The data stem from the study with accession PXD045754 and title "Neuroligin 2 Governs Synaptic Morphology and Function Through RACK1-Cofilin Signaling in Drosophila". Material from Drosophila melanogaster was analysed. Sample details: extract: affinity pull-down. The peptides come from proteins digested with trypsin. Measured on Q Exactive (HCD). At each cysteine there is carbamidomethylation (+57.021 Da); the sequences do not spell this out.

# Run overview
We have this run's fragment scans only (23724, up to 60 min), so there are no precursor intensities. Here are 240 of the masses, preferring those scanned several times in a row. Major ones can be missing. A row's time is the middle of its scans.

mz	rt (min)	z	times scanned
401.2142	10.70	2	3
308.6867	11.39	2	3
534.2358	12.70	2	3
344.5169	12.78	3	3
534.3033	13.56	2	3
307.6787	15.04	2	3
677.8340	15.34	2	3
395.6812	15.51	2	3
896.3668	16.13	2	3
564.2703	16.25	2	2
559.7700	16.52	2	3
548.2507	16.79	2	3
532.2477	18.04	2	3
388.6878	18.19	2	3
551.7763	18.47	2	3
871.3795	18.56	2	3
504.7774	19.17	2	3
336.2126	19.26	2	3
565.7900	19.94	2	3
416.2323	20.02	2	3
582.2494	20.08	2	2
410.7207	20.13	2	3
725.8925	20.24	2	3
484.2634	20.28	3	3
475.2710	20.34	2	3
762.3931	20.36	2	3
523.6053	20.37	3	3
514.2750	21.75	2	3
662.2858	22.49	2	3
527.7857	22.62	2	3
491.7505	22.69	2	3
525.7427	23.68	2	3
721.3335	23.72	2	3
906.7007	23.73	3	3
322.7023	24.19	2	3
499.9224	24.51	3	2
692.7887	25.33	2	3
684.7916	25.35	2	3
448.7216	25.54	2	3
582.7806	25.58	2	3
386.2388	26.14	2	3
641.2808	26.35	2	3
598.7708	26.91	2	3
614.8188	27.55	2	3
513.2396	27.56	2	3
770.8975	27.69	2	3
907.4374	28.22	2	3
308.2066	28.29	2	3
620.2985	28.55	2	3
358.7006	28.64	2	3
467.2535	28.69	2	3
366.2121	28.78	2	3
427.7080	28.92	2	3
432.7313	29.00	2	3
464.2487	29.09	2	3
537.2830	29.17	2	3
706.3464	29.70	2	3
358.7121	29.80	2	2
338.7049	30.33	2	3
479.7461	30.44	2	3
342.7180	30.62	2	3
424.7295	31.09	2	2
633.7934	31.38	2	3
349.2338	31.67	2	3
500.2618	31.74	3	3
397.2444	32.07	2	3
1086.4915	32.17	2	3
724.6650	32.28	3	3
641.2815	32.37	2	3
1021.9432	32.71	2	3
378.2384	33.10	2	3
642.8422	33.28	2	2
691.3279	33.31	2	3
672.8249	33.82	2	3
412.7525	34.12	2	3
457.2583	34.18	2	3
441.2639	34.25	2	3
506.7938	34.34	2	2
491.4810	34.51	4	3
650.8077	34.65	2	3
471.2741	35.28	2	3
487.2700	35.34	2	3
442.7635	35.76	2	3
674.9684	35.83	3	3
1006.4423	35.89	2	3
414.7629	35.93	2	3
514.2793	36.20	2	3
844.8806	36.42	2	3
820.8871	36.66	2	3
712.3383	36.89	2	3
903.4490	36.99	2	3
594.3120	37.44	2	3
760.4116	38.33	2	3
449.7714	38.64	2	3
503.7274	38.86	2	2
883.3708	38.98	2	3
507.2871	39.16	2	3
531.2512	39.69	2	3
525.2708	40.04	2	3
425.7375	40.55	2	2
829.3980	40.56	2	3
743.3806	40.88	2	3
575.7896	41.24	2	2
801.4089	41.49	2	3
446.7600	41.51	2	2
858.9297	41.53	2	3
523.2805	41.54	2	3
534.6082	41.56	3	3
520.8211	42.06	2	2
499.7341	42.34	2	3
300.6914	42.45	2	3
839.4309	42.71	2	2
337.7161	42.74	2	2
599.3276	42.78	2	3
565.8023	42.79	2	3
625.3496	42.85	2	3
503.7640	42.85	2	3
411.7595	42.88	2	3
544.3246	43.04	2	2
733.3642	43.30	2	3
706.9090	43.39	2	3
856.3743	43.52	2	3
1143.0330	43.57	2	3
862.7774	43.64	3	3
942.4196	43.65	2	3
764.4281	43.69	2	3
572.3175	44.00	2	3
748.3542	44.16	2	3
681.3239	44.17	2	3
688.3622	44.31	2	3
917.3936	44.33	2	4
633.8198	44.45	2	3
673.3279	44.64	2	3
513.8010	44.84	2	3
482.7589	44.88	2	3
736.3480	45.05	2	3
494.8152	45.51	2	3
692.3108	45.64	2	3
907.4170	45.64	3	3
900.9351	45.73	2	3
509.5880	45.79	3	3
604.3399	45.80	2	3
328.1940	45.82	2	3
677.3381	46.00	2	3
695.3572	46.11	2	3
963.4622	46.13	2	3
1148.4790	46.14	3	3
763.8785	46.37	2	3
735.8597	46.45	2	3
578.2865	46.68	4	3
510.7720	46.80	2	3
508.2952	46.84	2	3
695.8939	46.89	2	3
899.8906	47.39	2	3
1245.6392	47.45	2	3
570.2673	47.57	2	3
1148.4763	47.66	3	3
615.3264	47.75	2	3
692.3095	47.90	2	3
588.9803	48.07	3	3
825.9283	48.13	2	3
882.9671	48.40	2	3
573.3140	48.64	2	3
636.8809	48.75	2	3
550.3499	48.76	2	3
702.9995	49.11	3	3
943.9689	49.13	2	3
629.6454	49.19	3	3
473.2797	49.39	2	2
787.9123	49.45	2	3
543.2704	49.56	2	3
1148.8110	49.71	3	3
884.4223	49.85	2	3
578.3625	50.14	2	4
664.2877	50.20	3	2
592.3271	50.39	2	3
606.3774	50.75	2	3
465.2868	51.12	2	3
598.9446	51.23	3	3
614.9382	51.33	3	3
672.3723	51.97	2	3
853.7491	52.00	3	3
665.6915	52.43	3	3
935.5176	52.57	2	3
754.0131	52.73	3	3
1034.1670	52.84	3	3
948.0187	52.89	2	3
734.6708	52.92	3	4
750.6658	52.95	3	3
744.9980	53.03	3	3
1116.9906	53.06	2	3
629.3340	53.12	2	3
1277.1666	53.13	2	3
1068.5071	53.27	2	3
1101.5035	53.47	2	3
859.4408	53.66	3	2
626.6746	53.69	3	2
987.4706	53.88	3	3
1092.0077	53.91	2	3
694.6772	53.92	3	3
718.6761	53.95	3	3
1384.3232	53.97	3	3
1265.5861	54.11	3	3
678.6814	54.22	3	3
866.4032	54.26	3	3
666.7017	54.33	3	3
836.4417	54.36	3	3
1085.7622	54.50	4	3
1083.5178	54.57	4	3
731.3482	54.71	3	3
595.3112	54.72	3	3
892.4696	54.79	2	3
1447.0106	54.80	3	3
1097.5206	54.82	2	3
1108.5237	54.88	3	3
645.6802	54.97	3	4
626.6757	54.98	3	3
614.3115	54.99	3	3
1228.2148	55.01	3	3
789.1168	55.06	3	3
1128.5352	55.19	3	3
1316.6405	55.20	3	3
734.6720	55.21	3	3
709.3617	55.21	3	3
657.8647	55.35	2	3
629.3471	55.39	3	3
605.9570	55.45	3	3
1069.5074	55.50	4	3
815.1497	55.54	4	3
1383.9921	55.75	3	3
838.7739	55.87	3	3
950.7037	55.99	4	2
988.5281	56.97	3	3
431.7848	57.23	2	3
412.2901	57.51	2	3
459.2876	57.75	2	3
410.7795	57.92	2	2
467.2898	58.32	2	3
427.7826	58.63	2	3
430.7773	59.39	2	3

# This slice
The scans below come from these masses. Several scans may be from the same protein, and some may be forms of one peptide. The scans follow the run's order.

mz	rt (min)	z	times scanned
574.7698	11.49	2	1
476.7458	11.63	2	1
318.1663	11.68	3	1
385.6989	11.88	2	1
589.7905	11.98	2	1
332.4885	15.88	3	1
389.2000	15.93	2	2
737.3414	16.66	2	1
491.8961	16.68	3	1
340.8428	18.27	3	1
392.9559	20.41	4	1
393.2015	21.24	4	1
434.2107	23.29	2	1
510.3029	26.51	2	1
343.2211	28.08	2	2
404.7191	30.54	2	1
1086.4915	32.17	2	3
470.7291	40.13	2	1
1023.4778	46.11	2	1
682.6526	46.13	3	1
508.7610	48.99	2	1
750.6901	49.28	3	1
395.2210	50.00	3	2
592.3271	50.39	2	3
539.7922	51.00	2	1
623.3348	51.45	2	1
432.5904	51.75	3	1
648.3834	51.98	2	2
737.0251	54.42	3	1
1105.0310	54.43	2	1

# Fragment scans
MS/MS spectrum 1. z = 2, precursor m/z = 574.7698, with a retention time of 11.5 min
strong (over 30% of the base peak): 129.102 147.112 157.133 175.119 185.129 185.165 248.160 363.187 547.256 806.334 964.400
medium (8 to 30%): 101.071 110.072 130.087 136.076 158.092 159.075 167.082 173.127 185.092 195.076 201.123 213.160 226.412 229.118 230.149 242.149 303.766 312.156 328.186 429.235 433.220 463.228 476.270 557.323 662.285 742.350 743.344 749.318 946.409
Interpreted peaks:
175.119  y1
433.220  y5
547.256  y7
662.285  y8
749.318  y9
806.334  y10
964.400  y12
185.129  b2
242.149  b3
158.092  y1-NH3
946.409  y12-H2O
157.133  a2
Best match: AIGTGSDGGSGGGR (confident)

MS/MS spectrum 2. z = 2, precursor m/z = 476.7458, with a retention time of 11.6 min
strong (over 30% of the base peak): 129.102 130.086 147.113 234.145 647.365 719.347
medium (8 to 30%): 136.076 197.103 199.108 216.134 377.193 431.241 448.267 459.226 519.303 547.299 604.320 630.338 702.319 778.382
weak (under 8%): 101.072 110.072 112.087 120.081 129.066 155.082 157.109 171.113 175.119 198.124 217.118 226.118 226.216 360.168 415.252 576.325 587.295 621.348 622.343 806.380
Interpreted peaks:
147.113  y1
234.145  y2
377.193  b3
547.299  b5
604.320  b6
719.347  b7
806.380  b8
129.102  y1-H2O
130.086  y1-NH3
216.134  y2-H2O
217.118  y2-NH3
197.103  b2-NH3
360.168  b3-NH3
587.295  b6-NH3
702.319  b7-NH3
519.303  a5
576.325  a6
778.382  a8
101.072  int. AG-CO
129.066  int. AG
171.113  int. VA
112.087  imm(R-NH3)
136.076  imm(Y)
Best match: RGYVAGDSK (confident)

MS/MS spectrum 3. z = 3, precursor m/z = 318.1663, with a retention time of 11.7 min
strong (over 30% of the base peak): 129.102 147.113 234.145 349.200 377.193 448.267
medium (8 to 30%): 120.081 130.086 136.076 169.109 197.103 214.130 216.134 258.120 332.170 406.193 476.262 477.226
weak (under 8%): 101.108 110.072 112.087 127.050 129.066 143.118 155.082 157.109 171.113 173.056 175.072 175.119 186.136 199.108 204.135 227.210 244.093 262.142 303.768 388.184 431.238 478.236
Same neutral mass as scan 2, at another charge and at about the same time. Recurring here: scan 2's b3, y1 and y2.
Interpreted peaks:
147.113  y1
234.145  y2
406.193  y4
477.226  y5
214.130  b2
377.193  b3
476.262  b4
129.102  y1-H2O
130.086  y1-NH3
216.134  y2-H2O
388.184  y4-H2O
197.103  b2-NH3
186.136  a2
349.200  a3
448.267  a4
129.066  int. AG
143.118  int. VA-CO
171.113  int. VA
173.056  int. GD
244.093  int. AGD
101.108  imm(K)
112.087  imm(R-NH3)
136.076  imm(Y)
Best match: RGYVAGDSK (confident)

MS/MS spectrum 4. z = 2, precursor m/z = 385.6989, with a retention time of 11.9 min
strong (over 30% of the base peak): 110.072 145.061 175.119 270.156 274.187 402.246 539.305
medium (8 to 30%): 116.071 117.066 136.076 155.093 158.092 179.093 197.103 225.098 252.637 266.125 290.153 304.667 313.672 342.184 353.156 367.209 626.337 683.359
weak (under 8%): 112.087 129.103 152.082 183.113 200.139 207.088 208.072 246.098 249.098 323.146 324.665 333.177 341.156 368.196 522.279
Interpreted peaks:
175.119  y1
274.187  y2
402.246  y3
539.305  y4
270.156  y4++
626.337  y5
313.672  y5++
683.359  y6
342.184  y6++
145.061  b2
158.092  y1-NH3
522.279  y4-NH3
304.667  y5-H2O++
333.177  y6-H2O++
117.066  a2
197.103  int. SH-CO
207.088  int. SH-H2O
225.098  int. SH
266.125  int. HQ
353.156  int. SHQ
110.072  imm(H)
112.087  imm(R-NH3)
Best match: SGSHQVR (confident)

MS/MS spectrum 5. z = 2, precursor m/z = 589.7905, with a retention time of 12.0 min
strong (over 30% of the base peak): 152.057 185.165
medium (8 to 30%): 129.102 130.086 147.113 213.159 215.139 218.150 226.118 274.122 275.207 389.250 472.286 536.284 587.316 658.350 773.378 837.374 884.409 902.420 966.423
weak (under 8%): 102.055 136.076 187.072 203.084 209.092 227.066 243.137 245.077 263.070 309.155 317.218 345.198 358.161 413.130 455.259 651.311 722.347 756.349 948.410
Interpreted peaks:
147.113  y1
275.207  y2
389.250  y3
536.284  y4
651.311  y5
722.347  y6
837.374  y7
966.423  y8
213.159  b2
129.102  y1-H2O
130.086  y1-NH3
472.286  y4-CH4SO
587.316  y5-CH4SO
658.350  y6-CH4SO
773.378  y7-CH4SO
902.420  y8-CH4SO
948.410  y8-H2O
185.165  a2
187.072  int. DA
227.066  int. ED-H2O
245.077  int. ED
263.070  int. DM[Oxidation]
358.161  int. LED
102.055  imm(E)
Best match: VLEDADM[Oxidation]NKK (confident)

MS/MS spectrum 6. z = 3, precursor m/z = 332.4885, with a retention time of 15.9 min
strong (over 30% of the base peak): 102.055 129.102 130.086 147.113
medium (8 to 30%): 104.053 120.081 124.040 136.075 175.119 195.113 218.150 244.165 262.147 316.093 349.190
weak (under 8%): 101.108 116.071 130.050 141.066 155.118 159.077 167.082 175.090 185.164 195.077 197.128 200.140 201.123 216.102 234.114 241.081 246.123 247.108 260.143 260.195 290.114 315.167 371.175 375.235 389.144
Interpreted peaks:
147.113  y1
218.150  y2
349.190  y3
260.143  b2
129.102  y1-H2O
130.086  y1-NH3
200.140  y2-H2O
201.123  y2-NH3
371.175  b3-H2O
101.108  a1
102.055  imm(E)
104.053  imm(M)
Best match: KMEEEMAK (probable)

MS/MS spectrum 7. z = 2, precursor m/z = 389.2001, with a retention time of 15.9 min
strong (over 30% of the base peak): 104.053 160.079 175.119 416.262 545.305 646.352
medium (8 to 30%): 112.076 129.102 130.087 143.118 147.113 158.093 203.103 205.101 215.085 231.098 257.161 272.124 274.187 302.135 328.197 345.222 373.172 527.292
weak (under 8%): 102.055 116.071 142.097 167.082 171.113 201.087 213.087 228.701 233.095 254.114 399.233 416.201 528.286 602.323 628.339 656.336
Interpreted peaks:
175.119  y1
274.187  y2
345.222  y3
416.262  y4
545.305  y5
646.352  y6
233.095  b2
158.093  y1-NH3
257.161  y2-NH3
328.197  y3-NH3
399.233  y4-NH3
527.292  y5-H2O
628.339  y6-H2O
215.085  b2-H2O
205.101  a2
143.118  int. AV-CO
171.113  int. AV
201.087  int. EA
203.103  int. TE-CO
213.087  int. TE-H2O
231.098  int. TE
254.114  int. EAA-H2O
272.124  int. EAA
302.135  int. TEA
373.172  int. TEAA
102.055  imm(E)
104.053  imm(M)
Best match: MTEAAVR (confident)

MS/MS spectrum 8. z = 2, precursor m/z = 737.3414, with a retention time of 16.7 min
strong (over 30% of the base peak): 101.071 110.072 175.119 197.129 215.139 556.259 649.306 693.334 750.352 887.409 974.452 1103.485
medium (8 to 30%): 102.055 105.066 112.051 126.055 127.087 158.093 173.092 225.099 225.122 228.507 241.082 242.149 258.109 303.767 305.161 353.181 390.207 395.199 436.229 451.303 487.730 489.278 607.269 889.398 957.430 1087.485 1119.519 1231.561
Interpreted peaks:
175.119  y1
390.207  y3
489.278  y4
649.306  y5
750.352  y6
887.409  y7
974.452  y8
487.730  y8++
1103.485  y9
1231.561  y10
158.093  y1-NH3
957.430  y8-NH3
607.269  y10-H2O++
225.122  b2-H2O
353.181  b3-H2O
102.055  a1
215.139  a2
225.099  int. SH
242.149  int. LQ
258.109  int. QE
101.071  imm(Q)
110.072  imm(H)
Best match: ELQESHTCVTNR (confident)

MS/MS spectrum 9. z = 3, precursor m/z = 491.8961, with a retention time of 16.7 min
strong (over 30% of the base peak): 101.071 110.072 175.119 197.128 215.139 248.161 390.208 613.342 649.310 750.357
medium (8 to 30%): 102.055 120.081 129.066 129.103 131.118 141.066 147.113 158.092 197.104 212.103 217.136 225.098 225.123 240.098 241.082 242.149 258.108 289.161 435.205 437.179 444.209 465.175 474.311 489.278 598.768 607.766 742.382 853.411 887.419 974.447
Same neutral mass as scan 8, in a different charge state and at about the same time. The peaks in common include that scan's y1, y3, y4, y5, y6, y7 and y8.
Interpreted peaks:
175.119  y1
289.161  y2
390.208  y3
489.278  y4
649.310  y5
750.357  y6
887.419  y7
444.209  y7++
974.447  y8
158.092  y1-NH3
435.205  y7-H2O++
607.766  y10-NH3++
225.123  b2-H2O
102.055  a1
215.139  a2
197.104  int. SH-CO
225.098  int. SH
240.098  int. QE-H2O
242.149  int. LQ
258.108  int. QE
101.071  imm(Q)
110.072  imm(H)
Best match: ELQESHTCVTNR (confident)

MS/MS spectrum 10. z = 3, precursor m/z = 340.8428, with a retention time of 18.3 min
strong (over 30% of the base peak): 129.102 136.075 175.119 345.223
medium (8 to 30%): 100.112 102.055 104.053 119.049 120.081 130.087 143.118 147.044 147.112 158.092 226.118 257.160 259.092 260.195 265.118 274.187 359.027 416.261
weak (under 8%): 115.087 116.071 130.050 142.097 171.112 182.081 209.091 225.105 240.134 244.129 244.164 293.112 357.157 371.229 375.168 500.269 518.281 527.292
Relative to scan 7, the neutral mass is about 243.12 Da heavier. The peaks in common include scan 7's y1, y2, y3 and y4.
Interpreted peaks:
175.119  y1
274.187  y2
345.223  y3
416.261  y4
244.129  b2
375.168  b3
158.092  y1-NH3
257.160  y2-NH3
527.292  y5-H2O
226.118  b2-H2O
357.157  b3-H2O
102.055  imm(E)
104.053  imm(M)
Best match: DKMTEAAVR (confident)

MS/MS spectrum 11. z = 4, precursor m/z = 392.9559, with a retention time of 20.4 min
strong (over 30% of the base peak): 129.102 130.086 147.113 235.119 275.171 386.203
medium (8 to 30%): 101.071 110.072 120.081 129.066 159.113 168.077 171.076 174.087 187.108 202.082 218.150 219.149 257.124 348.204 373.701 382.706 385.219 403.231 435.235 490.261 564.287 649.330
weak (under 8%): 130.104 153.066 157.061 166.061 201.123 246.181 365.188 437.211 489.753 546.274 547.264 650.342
Interpreted peaks:
147.113  y1
218.150  y2
275.171  y3
403.231  y4
490.261  y5
202.082  b2
564.287  b5
382.706  b7++
489.753  b9++
129.102  y1-H2O
130.086  y1-NH3
201.123  y2-NH3
385.219  y4-H2O
386.203  y4-NH3
546.274  b5-H2O
547.264  b5-NH3
373.701  b7-H2O++
174.087  a2
129.066  int. GA
159.113  int. SV-CO
187.108  int. SV
235.119  int. PH
257.124  int. QGA
348.204  int. PHI
435.235  int. PHIS
649.330  int. PHISVD
101.071  imm(Q)
110.072  imm(H)
130.104  y1-H2O 13C
Best match: NSKPHISVDTSQGAK (confident)

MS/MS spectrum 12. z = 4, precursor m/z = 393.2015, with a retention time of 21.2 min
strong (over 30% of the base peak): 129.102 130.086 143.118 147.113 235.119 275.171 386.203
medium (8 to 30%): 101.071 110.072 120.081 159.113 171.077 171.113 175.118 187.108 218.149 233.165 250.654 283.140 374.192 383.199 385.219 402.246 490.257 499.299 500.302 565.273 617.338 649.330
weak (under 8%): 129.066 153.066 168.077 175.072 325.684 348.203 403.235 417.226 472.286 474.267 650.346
Compared with scan 11, this peptide measures about 0.98 Da heavier. Recurring here: scan 11's y1, y2, y3, y4 and y5. Shifted by that mass, divided by the ion's charge: scan 11's b5 to 565.273, b7++ to 383.199.
Interpreted peaks:
147.113  y1
218.149  y2
275.171  y3
403.235  y4
490.257  y5
565.273  b5
283.140  b5++
383.199  b7++
129.102  y1-H2O
130.086  y1-NH3
385.219  y4-H2O
386.203  y4-NH3
374.192  b7-H2O++
175.072  a2
348.203  int. PHI
649.330  int. PHISVD
101.071  imm(Q)
110.072  imm(H)
Best match: N[Deamidated]SKPHISVDTSQGAK (probable)

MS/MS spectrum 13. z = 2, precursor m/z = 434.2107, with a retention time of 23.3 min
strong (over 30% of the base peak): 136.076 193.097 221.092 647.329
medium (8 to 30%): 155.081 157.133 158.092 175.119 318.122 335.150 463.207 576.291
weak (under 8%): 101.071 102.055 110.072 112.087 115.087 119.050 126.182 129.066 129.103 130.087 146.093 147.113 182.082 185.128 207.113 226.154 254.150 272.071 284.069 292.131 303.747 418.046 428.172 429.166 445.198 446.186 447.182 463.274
Interpreted peaks:
175.119  y1
335.150  y2
463.207  y3
576.291  y4
647.329  y5
221.092  b2
292.131  b3
158.092  y1-NH3
318.122  y2-NH3
445.198  y3-H2O
446.186  y3-NH3
193.097  a2
157.133  int. AI-CO
185.128  int. AI
101.071  imm(Q)
112.087  imm(R-NH3)
136.076  imm(Y)
Best match: GYAIQCR (confident)

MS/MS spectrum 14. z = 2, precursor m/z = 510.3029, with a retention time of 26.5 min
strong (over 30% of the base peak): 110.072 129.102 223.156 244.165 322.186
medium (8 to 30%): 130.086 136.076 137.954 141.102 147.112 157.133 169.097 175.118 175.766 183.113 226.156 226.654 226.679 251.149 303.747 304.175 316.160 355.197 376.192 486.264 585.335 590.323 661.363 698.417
Interpreted peaks:
147.112  y1
244.165  y2
486.264  y4
585.335  y5
698.417  y6
322.186  b3
129.102  y1-H2O
130.086  y1-NH3
226.156  y2-H2O
355.197  y3-NH3
304.175  b3-H2O
157.133  a2
223.156  int. IH-CO
251.149  int. IH
110.072  imm(H)
Best match: AIHIVNQPK (confident)

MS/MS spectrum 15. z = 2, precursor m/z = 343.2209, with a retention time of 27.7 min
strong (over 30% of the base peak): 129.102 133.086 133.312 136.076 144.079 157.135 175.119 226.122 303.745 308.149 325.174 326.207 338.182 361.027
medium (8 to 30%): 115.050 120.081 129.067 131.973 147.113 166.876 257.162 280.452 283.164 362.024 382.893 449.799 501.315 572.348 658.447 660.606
Interpreted peaks: none
Best match: unknown

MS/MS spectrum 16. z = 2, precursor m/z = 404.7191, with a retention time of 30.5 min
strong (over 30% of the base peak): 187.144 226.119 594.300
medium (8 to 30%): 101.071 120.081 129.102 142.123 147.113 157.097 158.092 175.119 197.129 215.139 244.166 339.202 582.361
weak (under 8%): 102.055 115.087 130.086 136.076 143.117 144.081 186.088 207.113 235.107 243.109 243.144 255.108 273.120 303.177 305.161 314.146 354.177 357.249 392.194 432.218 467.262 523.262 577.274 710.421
Interpreted peaks:
175.119  y1
523.262  y4
594.300  y5
215.139  b2
158.092  y1-NH3
305.161  y2-NH3
392.194  y3-NH3
577.274  y5-NH3
197.129  b2-H2O
187.144  a2
186.088  int. AN
207.113  int. SF-CO
235.107  int. SF
255.108  int. ANS-H2O
273.120  int. ANS
120.081  imm(F)
Best match: TIANSFR (probable)

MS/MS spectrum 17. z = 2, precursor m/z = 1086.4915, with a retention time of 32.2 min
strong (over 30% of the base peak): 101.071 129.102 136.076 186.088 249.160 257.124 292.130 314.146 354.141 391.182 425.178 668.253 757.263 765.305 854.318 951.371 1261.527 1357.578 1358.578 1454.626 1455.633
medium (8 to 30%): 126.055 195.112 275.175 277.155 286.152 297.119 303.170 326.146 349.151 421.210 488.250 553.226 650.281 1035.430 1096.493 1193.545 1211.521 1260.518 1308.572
Interpreted peaks:
391.182  y3
1260.518  y12
1357.578  y13
1454.626  y14
277.155  b2
249.160  a2
101.071  imm(Q)
136.076  imm(Y)
1261.527  y12 13C
Best match: LYQGAGGAPPPEGGDDADLKDE (possible)

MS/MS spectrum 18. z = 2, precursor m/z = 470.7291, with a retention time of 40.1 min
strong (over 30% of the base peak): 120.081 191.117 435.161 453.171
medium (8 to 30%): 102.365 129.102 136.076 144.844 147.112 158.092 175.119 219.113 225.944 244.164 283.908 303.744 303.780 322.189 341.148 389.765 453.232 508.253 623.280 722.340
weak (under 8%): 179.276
Interpreted peaks:
175.119  y1
322.189  y2
508.253  y4
623.280  y5
219.113  b2
158.092  y1-NH3
191.117  a2
120.081  imm(F)
Best match: AFVDGEFR (confident)

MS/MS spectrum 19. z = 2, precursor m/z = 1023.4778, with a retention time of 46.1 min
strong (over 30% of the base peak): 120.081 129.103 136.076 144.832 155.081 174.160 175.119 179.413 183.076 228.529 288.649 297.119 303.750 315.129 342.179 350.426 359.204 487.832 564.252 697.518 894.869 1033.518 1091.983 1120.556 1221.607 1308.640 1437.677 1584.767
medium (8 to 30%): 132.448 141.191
Interpreted peaks:
175.119  y1
359.204  y3
1033.518  y10
1120.556  y11
1221.607  y12
1308.640  y13
1437.677  y14
1584.767  y15
315.129  b3
342.179  y3-NH3
183.076  b2-H2O
297.119  b3-H2O
120.081  imm(F)
Best match: EANFFESTSSTTNSALPSR (confident)

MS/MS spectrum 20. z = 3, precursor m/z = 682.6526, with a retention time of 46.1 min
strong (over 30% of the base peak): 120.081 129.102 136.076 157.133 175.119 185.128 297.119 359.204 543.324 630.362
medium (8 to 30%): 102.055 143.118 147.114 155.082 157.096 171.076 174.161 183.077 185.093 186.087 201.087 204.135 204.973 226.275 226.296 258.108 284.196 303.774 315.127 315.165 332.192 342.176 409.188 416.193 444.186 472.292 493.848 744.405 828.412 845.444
Same neutral mass as scan 19, at another charge and at about the same time. Shared peaks include scan 19's b3, y1 and y3.
Interpreted peaks:
175.119  y1
359.204  y3
472.292  y4
543.324  y5
630.362  y6
744.405  y7
845.444  y8
201.087  b2
315.127  b3
342.176  y3-NH3
828.412  y8-NH3
183.077  b2-H2O
297.119  b3-H2O
444.186  b4-H2O
102.055  a1
157.096  int. PS-CO
157.133  int. AL-CO
185.093  int. PS
185.128  int. AL
186.087  int. AN
409.188  int. NFF
120.081  imm(F)
Best match: EANFFESTSSTTNSALPSR (confident)

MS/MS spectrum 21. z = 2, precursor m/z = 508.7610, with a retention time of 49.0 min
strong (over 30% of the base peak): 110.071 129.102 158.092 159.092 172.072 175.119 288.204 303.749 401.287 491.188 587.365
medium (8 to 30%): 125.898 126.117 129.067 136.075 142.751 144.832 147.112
Interpreted peaks:
175.119  y1
288.204  y2
401.287  y3
587.365  y4
172.072  b2
158.092  y1-NH3
159.092  imm(W)
Best match: GNEEWLIR (confident)

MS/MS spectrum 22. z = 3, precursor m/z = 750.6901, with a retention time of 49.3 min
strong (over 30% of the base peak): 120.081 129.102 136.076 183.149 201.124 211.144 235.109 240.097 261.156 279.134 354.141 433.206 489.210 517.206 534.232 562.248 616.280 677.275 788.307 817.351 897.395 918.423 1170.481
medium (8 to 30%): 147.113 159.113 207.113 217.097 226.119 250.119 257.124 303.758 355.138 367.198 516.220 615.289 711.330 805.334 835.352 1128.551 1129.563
Interpreted peaks:
147.113  y1
261.156  y2
433.206  y4
562.248  y5
677.275  y6
805.334  y7
918.423  y8
1128.551  y10
257.124  b2
534.232  b4
835.352  b7
129.102  y1-H2O
788.307  y7-NH3
240.097  b2-NH3
354.141  b3-NH3
516.220  b4-H2O
517.206  b4-NH3
615.289  b5-H2O
616.280  b5-NH3
817.351  b7-H2O
183.149  int. PL-CO
201.124  int. IS
211.144  int. PL
136.076  imm(Y)
1129.563  y10 13C
Best match: QQNYVSDISSPLIQDEGDNK (confident)

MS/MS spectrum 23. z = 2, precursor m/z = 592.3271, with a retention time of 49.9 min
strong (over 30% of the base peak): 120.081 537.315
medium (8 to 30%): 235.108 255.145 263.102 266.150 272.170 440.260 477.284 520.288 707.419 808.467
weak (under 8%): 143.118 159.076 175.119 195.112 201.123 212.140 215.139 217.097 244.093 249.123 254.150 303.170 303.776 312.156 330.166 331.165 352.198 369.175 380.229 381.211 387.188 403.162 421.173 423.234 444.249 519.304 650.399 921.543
Interpreted peaks:
175.119  y1
272.170  y2
440.260  y4
537.315  y5
650.399  y6
707.419  y7
808.467  y8
921.543  y9
263.102  b2
255.145  y2-NH3
423.234  y4-NH3
520.288  y5-NH3
235.108  a2
159.076  int. TG
195.112  int. PP
215.139  int. LT
266.150  int. PPA
312.156  int. DLT-H2O
330.166  int. DLT
387.188  int. DLTG
120.081  imm(F)
Best match: FDLTGIPPAPR (confident)

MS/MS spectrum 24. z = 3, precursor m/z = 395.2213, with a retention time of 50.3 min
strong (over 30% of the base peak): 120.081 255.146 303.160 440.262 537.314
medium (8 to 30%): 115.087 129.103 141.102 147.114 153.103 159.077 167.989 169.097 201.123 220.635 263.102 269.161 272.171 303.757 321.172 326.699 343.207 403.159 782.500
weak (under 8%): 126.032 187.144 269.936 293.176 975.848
The same neutral mass as scan 23, at another charge and at about the same time. Shared peaks include scan 23's b2, y2, y4 and y5.
Interpreted peaks:
272.171  y2
343.207  y3
440.262  y4
220.635  y4++
537.314  y5
269.161  y5++
263.102  b2
255.146  y2-NH3
141.102  int. PA-CO
159.077  int. TG
169.097  int. PA
120.081  imm(F)
Best match: FDLTGIPPAPR (probable)

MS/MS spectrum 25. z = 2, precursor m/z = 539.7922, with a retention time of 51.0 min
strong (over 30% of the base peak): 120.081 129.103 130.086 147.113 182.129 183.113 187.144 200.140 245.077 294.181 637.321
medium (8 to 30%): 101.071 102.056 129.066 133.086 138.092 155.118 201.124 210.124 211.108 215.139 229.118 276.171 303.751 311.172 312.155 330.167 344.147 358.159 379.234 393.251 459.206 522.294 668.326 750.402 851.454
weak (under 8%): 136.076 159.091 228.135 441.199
Interpreted peaks:
147.113  y1
294.181  y2
393.251  y3
522.294  y4
637.321  y5
750.402  y6
851.454  y7
228.135  b2
129.103  y1-H2O
130.086  y1-NH3
276.171  y2-H2O
210.124  b2-H2O
211.108  b2-NH3
311.172  b3-H2O
312.155  b3-NH3
668.326  b6-H2O
101.071  a1
200.140  a2
183.113  int. VT-H2O
187.144  int. TL-CO
201.124  int. VT
215.139  int. TL
229.118  int. LD
245.077  int. DE
330.167  int. TLD
344.147  int. DEV
358.159  int. LDE
459.206  int. TLDE
102.056  imm(E)
120.081  imm(F)
Best match: QVTLDEVFK (confident)

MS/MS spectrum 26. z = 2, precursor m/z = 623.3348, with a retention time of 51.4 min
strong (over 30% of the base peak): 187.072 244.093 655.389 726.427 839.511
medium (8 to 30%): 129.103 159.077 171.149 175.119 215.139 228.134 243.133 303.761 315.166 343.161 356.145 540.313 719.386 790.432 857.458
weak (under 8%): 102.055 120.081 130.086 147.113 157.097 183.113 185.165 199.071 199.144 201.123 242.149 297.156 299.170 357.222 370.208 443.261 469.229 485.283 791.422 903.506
Interpreted peaks:
175.119  y1
719.386  y6
790.432  y7
903.506  y8
187.072  b2
244.093  b3
343.161  b4
357.222  y3-CH4SO
485.283  y4-CH4SO
655.389  y6-CH4SO
726.427  y7-CH4SO
839.511  y8-CH4SO
159.077  a2
315.166  a4
228.134  int. AGV
242.149  int. IAG
299.170  int. GLQ
370.208  int. AGLQ
Best match: DAGVIAGLQVM[Oxidation]R (confident)

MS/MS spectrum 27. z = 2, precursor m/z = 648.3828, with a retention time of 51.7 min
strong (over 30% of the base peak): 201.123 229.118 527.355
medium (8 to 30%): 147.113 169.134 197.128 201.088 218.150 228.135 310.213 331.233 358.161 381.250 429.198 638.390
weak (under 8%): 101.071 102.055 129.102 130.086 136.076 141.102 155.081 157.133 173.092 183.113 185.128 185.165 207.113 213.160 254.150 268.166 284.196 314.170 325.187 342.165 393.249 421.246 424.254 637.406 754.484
Interpreted peaks:
147.113  y1
218.150  y2
331.233  y3
527.355  y5
754.484  y7
229.118  b2
358.161  b3
429.198  b4
129.102  y1-H2O
130.086  y1-NH3
638.390  y6-NH3
201.123  a2
157.133  int. AI-CO
169.134  int. PV-CO
173.092  int. EA-CO
185.128  int. AI
185.165  int. IV-CO
197.128  int. PV
201.088  int. EA
213.160  int. IV
228.135  int. VQ
284.196  int. AIV
310.213  int. PVI
314.170  int. LEA
325.187  int. VQP
381.250  int. PVIA
424.254  int. VQPV
101.071  imm(Q)
102.055  imm(E)
Best match: DLEAIVQPVIAK (confident)

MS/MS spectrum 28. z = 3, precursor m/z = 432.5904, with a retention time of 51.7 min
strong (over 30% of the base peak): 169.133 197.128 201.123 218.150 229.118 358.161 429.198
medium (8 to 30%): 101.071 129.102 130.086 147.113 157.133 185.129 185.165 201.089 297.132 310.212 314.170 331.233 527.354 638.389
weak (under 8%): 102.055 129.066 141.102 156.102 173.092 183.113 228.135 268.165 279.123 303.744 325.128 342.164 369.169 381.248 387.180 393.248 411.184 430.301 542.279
Same neutral mass as scan 27, in a different charge state and at about the same time. Recurring here: scan 27's b2, b3, b4, y1, y2, y3 and y5.
Interpreted peaks:
147.113  y1
218.150  y2
331.233  y3
430.301  y4
527.354  y5
229.118  b2
358.161  b3
429.198  b4
542.279  b5
129.102  y1-H2O
130.086  y1-NH3
638.389  y6-NH3
411.184  b4-H2O
201.123  a2
157.133  int. AI-CO
169.133  int. PV-CO
185.129  int. AI
197.128  int. PV
228.135  int. VQ
310.212  int. PVI
314.170  int. LEA
381.248  int. PVIA
101.071  imm(Q)
102.055  imm(E)
Best match: DLEAIVQPVIAK (confident)

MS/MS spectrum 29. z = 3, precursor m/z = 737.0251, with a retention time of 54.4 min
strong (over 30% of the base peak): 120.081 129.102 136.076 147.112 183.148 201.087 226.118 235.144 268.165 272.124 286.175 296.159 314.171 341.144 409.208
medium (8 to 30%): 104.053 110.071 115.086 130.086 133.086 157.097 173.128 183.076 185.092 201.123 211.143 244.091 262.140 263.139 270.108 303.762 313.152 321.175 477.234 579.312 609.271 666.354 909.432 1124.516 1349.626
Interpreted peaks:
147.112  y1
262.140  y2
409.208  y3
579.312  y5
909.432  y8
201.087  b2
314.171  b3
477.234  b4
129.102  y1-H2O
130.086  y1-NH3
183.076  b2-H2O
296.159  b3-H2O
286.175  a3
157.097  int. VG
173.128  int. SL-CO
183.148  int. LP-CO
201.123  int. SL
211.143  int. LP
226.118  int. PQ
235.144  int. YV-CO
244.091  int. QD
263.139  int. YV
272.124  int. VGD
341.144  int. PQD
120.081  imm(F)
136.076  imm(Y)
Best match: [Acetyl]-ASLYVGDLPQDVNESGLFDK (probable)

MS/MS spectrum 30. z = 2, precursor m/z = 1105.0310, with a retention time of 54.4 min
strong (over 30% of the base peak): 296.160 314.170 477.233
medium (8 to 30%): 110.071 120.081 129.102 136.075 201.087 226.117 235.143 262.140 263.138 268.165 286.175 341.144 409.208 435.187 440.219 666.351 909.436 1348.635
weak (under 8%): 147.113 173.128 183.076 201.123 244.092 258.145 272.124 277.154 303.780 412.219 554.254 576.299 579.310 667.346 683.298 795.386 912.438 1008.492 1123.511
The same neutral mass as scan 29, at another charge and at about the same time. Shared peaks include that scan's b2, b3, b4, y1, y2, y3, y5 and y8.
Interpreted peaks:
147.113  y1
262.140  y2
409.208  y3
579.310  y5
666.351  y6
795.386  y7
909.436  y8
1008.492  y9
1123.511  y10
1348.635  y12
201.087  b2
314.170  b3
477.233  b4
576.299  b5
129.102  y1-H2O
183.076  b2-H2O
296.160  b3-H2O
286.175  a3
173.128  int. SL-CO
201.123  int. SL
226.117  int. PQ
235.143  int. YV-CO
244.092  int. QD
258.145  int. SGL
263.138  int. YV
272.124  int. VGD
277.154  int. LY
341.144  int. PQD
435.187  int. YVGD
554.254  int. PQDVN
683.298  int. PQDVNE
120.081  imm(F)
136.075  imm(Y)
Best match: [Acetyl]-ASLYVGDLPQDVNESGLFDK (probable)

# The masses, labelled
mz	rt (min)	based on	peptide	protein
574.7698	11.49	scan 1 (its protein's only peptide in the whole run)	AIGTGSDGGSGGGR	Nup205 (rests on one peptide)
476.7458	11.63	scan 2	RGYVAGDSK	eEF1alpha1 (or a close relative)
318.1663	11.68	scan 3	RGYVAGDSK	eEF1alpha1 (or a close relative)
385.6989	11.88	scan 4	SGSHQVR	Hsc70-3
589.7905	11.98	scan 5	VLEDADM[Oxidation]NKK	Hsc70-3
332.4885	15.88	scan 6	KMEEEMAK	HspB8
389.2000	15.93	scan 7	MTEAAVR	Pcb
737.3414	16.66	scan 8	ELQESHTCVTNR	Pcb
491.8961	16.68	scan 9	ELQESHTCVTNR	Pcb
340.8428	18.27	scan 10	DKMTEAAVR	Pcb
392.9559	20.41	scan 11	NSKPHISVDTSQGAK	Hsc70-3
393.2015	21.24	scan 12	N[Deamidated]SKPHISVDTSQGAK	Hsc70-3
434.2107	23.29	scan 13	GYAIQCR	Pcb
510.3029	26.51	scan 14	AIHIVNQPK	LD41874p (Q9VIW5)
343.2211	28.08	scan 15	no label	-
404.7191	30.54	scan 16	TIANSFR	uex
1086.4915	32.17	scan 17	LYQGAGGAPPPEGGDDADLKDE (uncertain)	Hsc70-3, if the peptide is right
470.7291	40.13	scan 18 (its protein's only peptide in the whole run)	AFVDGEFR	nes (rests on one peptide)
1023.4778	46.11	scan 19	EANFFESTSSTTNSALPSR	a variant or close relative of HspB8
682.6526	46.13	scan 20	EANFFESTSSTTNSALPSR	a variant or close relative of HspB8
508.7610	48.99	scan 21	GNEEWLIR	LD41874p (Q9VIW5)
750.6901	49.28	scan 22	QQNYVSDISSPLIQDEGDNK	HspB8
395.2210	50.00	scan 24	FDLTGIPPAPR	Hsc70-3
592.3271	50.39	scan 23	FDLTGIPPAPR	Hsc70-3
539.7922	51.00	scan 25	QVTLDEVFK	LD41874p (Q9VIW5)
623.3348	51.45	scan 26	DAGVIAGLQVM[Oxidation]R	Hsc70-3
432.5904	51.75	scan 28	DLEAIVQPVIAK	Hsc70-3
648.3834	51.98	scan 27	DLEAIVQPVIAK	Hsc70-3
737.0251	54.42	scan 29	[Acetyl]-ASLYVGDLPQDVNESGLFDK	pAbp
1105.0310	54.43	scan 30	[Acetyl]-ASLYVGDLPQDVNESGLFDK	pAbp

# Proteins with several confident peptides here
- Scans 4, 5, 11, 12, 23, 24, 26, 27 and 28: 6 peptides of Endoplasmic reticulum chaperone BiP (Hsc70-3, P29844). These scans cover residues 124-138, 186-197, 300-306, 345-354, 482-492 and 622-633 of its 656 residues. Scan 17 may belong here too.
- Scans 6, 19, 20 and 22: 3 peptides of RE23625p (HspB8, Q8IQW5) or of its close relatives.
- Scans 7, 8, 9, 10 and 13: 4 peptides of Pyruvate carboxylase (Pcb, Q0E9E2). These scans cover residues 291-299, 373-379 and 1012-1023 of its 1197 residues.
- Scans 14, 21 and 25: 3 peptides of LD41874p (Dmel\CG10237, Q9VIW5). These scans cover residues 89-96, 169-177 and 236-244 of its 324 residues.